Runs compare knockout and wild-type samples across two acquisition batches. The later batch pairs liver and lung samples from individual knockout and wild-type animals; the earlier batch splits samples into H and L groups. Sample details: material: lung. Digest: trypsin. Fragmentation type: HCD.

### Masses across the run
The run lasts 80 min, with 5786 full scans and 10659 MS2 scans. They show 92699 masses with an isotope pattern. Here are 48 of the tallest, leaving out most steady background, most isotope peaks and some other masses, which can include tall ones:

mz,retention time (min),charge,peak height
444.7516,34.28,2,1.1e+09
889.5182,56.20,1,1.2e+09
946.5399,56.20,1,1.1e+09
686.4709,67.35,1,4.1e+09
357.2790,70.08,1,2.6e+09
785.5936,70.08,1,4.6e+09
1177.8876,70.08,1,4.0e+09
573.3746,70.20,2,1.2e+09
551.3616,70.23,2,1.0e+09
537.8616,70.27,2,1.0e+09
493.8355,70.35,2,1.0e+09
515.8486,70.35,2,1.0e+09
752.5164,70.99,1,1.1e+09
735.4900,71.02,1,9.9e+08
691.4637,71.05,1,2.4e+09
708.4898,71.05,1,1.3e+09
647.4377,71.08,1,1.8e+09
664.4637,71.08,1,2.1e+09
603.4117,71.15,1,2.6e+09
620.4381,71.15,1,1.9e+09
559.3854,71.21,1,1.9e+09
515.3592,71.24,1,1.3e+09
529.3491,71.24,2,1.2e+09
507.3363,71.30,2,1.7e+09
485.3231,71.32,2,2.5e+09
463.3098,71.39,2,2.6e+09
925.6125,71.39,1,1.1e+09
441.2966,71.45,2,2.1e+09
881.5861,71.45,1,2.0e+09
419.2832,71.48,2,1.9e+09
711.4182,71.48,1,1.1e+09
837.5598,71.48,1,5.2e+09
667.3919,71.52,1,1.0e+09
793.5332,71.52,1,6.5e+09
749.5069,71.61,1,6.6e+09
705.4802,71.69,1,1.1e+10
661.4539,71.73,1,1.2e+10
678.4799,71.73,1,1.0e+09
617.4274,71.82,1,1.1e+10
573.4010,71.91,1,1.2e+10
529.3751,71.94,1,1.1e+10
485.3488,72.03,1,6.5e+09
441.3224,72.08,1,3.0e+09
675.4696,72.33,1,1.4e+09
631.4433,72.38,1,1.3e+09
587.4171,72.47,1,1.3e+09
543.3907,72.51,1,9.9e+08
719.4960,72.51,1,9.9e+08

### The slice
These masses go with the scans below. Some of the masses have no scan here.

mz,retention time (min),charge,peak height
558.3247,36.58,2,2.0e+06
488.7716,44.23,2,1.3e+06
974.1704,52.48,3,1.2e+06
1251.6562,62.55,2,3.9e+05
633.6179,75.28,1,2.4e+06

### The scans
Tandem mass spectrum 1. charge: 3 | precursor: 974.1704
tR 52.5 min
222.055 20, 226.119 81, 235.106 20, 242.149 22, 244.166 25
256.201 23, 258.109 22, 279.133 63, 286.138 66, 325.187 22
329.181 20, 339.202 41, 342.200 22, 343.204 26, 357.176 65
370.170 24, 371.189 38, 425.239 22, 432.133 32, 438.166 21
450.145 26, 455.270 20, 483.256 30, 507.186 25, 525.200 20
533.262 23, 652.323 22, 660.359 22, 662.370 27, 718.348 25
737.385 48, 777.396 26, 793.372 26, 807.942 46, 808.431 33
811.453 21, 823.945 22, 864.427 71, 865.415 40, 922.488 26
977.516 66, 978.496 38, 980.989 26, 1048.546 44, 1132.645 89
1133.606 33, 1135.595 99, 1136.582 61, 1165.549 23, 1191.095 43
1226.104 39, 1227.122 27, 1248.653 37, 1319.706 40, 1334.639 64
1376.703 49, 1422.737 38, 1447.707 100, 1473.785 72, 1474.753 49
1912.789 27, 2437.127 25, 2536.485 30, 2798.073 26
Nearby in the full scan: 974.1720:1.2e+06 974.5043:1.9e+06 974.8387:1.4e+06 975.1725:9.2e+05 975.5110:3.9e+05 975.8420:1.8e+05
Candidate sequences:
1) VADALANAAGHLDDLPGALSALSDLHAH[+57.0215]K (0.35)
2) VADALANAAGHLDDLPGALSALSDLH[+57.0215]AHK (0.35)
The fragments leave the site open.
Fragment ions (first sequence):
  226.119 internal PGA
  242.149 internal GAL
  258.109 internal ADA
  286.138 b3
  329.181 a4
  339.202 internal LPGA
  357.176 b4
  371.189 internal ADAL
  660.359 y12++
  662.370 y5
  737.385 y14++
  777.396 y6
  864.427 y7
  977.516 y8
  1048.546 y9
  1135.595 y10
  1226.104 y24++
  1248.653 y11
  1319.706 y12
  1334.639 b14
  1376.703 y13
  1447.707 b15
  1473.785 y14

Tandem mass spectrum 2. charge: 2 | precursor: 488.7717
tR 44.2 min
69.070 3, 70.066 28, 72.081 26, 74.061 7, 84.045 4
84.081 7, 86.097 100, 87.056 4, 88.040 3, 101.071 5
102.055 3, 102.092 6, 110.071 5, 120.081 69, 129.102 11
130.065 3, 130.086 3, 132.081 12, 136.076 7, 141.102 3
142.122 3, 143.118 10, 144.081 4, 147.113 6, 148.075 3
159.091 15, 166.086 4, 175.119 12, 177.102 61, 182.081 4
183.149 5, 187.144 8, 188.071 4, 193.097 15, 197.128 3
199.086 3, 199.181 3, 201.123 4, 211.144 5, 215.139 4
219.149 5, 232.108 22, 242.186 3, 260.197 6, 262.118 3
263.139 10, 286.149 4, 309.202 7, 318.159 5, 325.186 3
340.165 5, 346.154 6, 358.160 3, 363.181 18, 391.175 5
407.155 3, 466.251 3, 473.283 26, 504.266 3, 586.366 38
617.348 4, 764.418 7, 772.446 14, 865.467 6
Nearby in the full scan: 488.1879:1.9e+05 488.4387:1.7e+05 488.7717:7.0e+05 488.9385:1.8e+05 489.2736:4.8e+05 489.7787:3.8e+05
Candidate sequences:
1) [+57.0215]-FWIGLQR (0.85)
Fragment ions:
  84.045 Q-NH3 immonium
  86.097 L/I immonium
  101.071 Q immonium
  120.081 F immonium
  159.091 W immonium
  175.119 y1
  177.102 a1
  286.149 y2-NH3
  363.181 a2
  391.175 b2
  473.283 y4
  586.366 y5
  772.446 y6

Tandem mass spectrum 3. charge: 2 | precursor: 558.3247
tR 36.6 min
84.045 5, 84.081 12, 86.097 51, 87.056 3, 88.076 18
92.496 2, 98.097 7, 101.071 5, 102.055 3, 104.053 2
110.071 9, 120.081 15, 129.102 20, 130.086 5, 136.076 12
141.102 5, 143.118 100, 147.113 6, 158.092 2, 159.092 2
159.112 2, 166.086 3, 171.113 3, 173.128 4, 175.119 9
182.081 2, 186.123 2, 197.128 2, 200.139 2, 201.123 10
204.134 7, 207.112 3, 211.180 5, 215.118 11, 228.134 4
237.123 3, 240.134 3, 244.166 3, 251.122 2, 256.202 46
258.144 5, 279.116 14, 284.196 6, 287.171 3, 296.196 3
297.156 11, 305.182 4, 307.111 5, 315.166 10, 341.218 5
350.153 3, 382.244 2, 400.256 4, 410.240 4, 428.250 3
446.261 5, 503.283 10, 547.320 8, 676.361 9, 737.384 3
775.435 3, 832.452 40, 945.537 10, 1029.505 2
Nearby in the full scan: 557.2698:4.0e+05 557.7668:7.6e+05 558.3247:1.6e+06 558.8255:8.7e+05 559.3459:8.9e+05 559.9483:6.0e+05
Candidate sequences:
1) [+57.0215]-LLGVEGTTLR (0.85)
Fragment ions:
  84.045 E-H2O immonium
  86.097 L/I immonium
  102.055 E immonium
  143.118 a1
  158.092 y1-NH3
  171.113 b1
  175.119 y1
  256.202 a2
  284.196 b2
  341.218 b3
  547.320 y5
  676.361 y6
  775.435 y7
  832.452 y8
  945.537 y9

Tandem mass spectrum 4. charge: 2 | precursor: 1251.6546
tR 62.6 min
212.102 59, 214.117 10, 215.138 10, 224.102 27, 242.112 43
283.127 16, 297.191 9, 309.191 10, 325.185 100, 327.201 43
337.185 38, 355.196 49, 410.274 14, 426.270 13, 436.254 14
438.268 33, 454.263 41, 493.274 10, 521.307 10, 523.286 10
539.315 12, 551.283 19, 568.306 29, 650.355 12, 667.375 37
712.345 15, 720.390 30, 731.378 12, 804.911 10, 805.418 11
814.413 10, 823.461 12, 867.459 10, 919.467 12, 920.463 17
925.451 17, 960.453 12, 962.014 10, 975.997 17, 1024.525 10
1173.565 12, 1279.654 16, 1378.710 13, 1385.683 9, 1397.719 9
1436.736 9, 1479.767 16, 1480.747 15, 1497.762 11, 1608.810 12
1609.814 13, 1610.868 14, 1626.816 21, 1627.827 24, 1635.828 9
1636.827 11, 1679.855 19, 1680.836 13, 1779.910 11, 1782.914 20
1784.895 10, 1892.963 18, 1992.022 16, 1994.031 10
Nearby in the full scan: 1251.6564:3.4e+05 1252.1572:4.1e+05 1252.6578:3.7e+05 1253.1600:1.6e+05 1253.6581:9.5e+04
Candidate sequences:
1) GVPGSIVNVSSMVAHVTFPNLITY (0.80)
Fragment ions:
  283.127 y2
  493.274 b6-H2O
  720.390 y6
  823.461 b9
  867.459 y7
  1635.828 b17
  1636.827 b17 iso1
  1679.855 y15
  1782.914 b18
  1892.963 y17
  1992.022 y18
  1994.031 b20

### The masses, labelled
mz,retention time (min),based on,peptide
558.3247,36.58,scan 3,[+57.0215]-LLGVEGTTLR
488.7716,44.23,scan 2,[+57.0215]-FWIGLQR
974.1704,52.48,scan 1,VADALANAAGHLDDLPGALSALSDLHAH[+57.0215]K (only a guess)
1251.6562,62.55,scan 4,GVPGSIVNVSSMVAHVTFPNLITY (uncertain)
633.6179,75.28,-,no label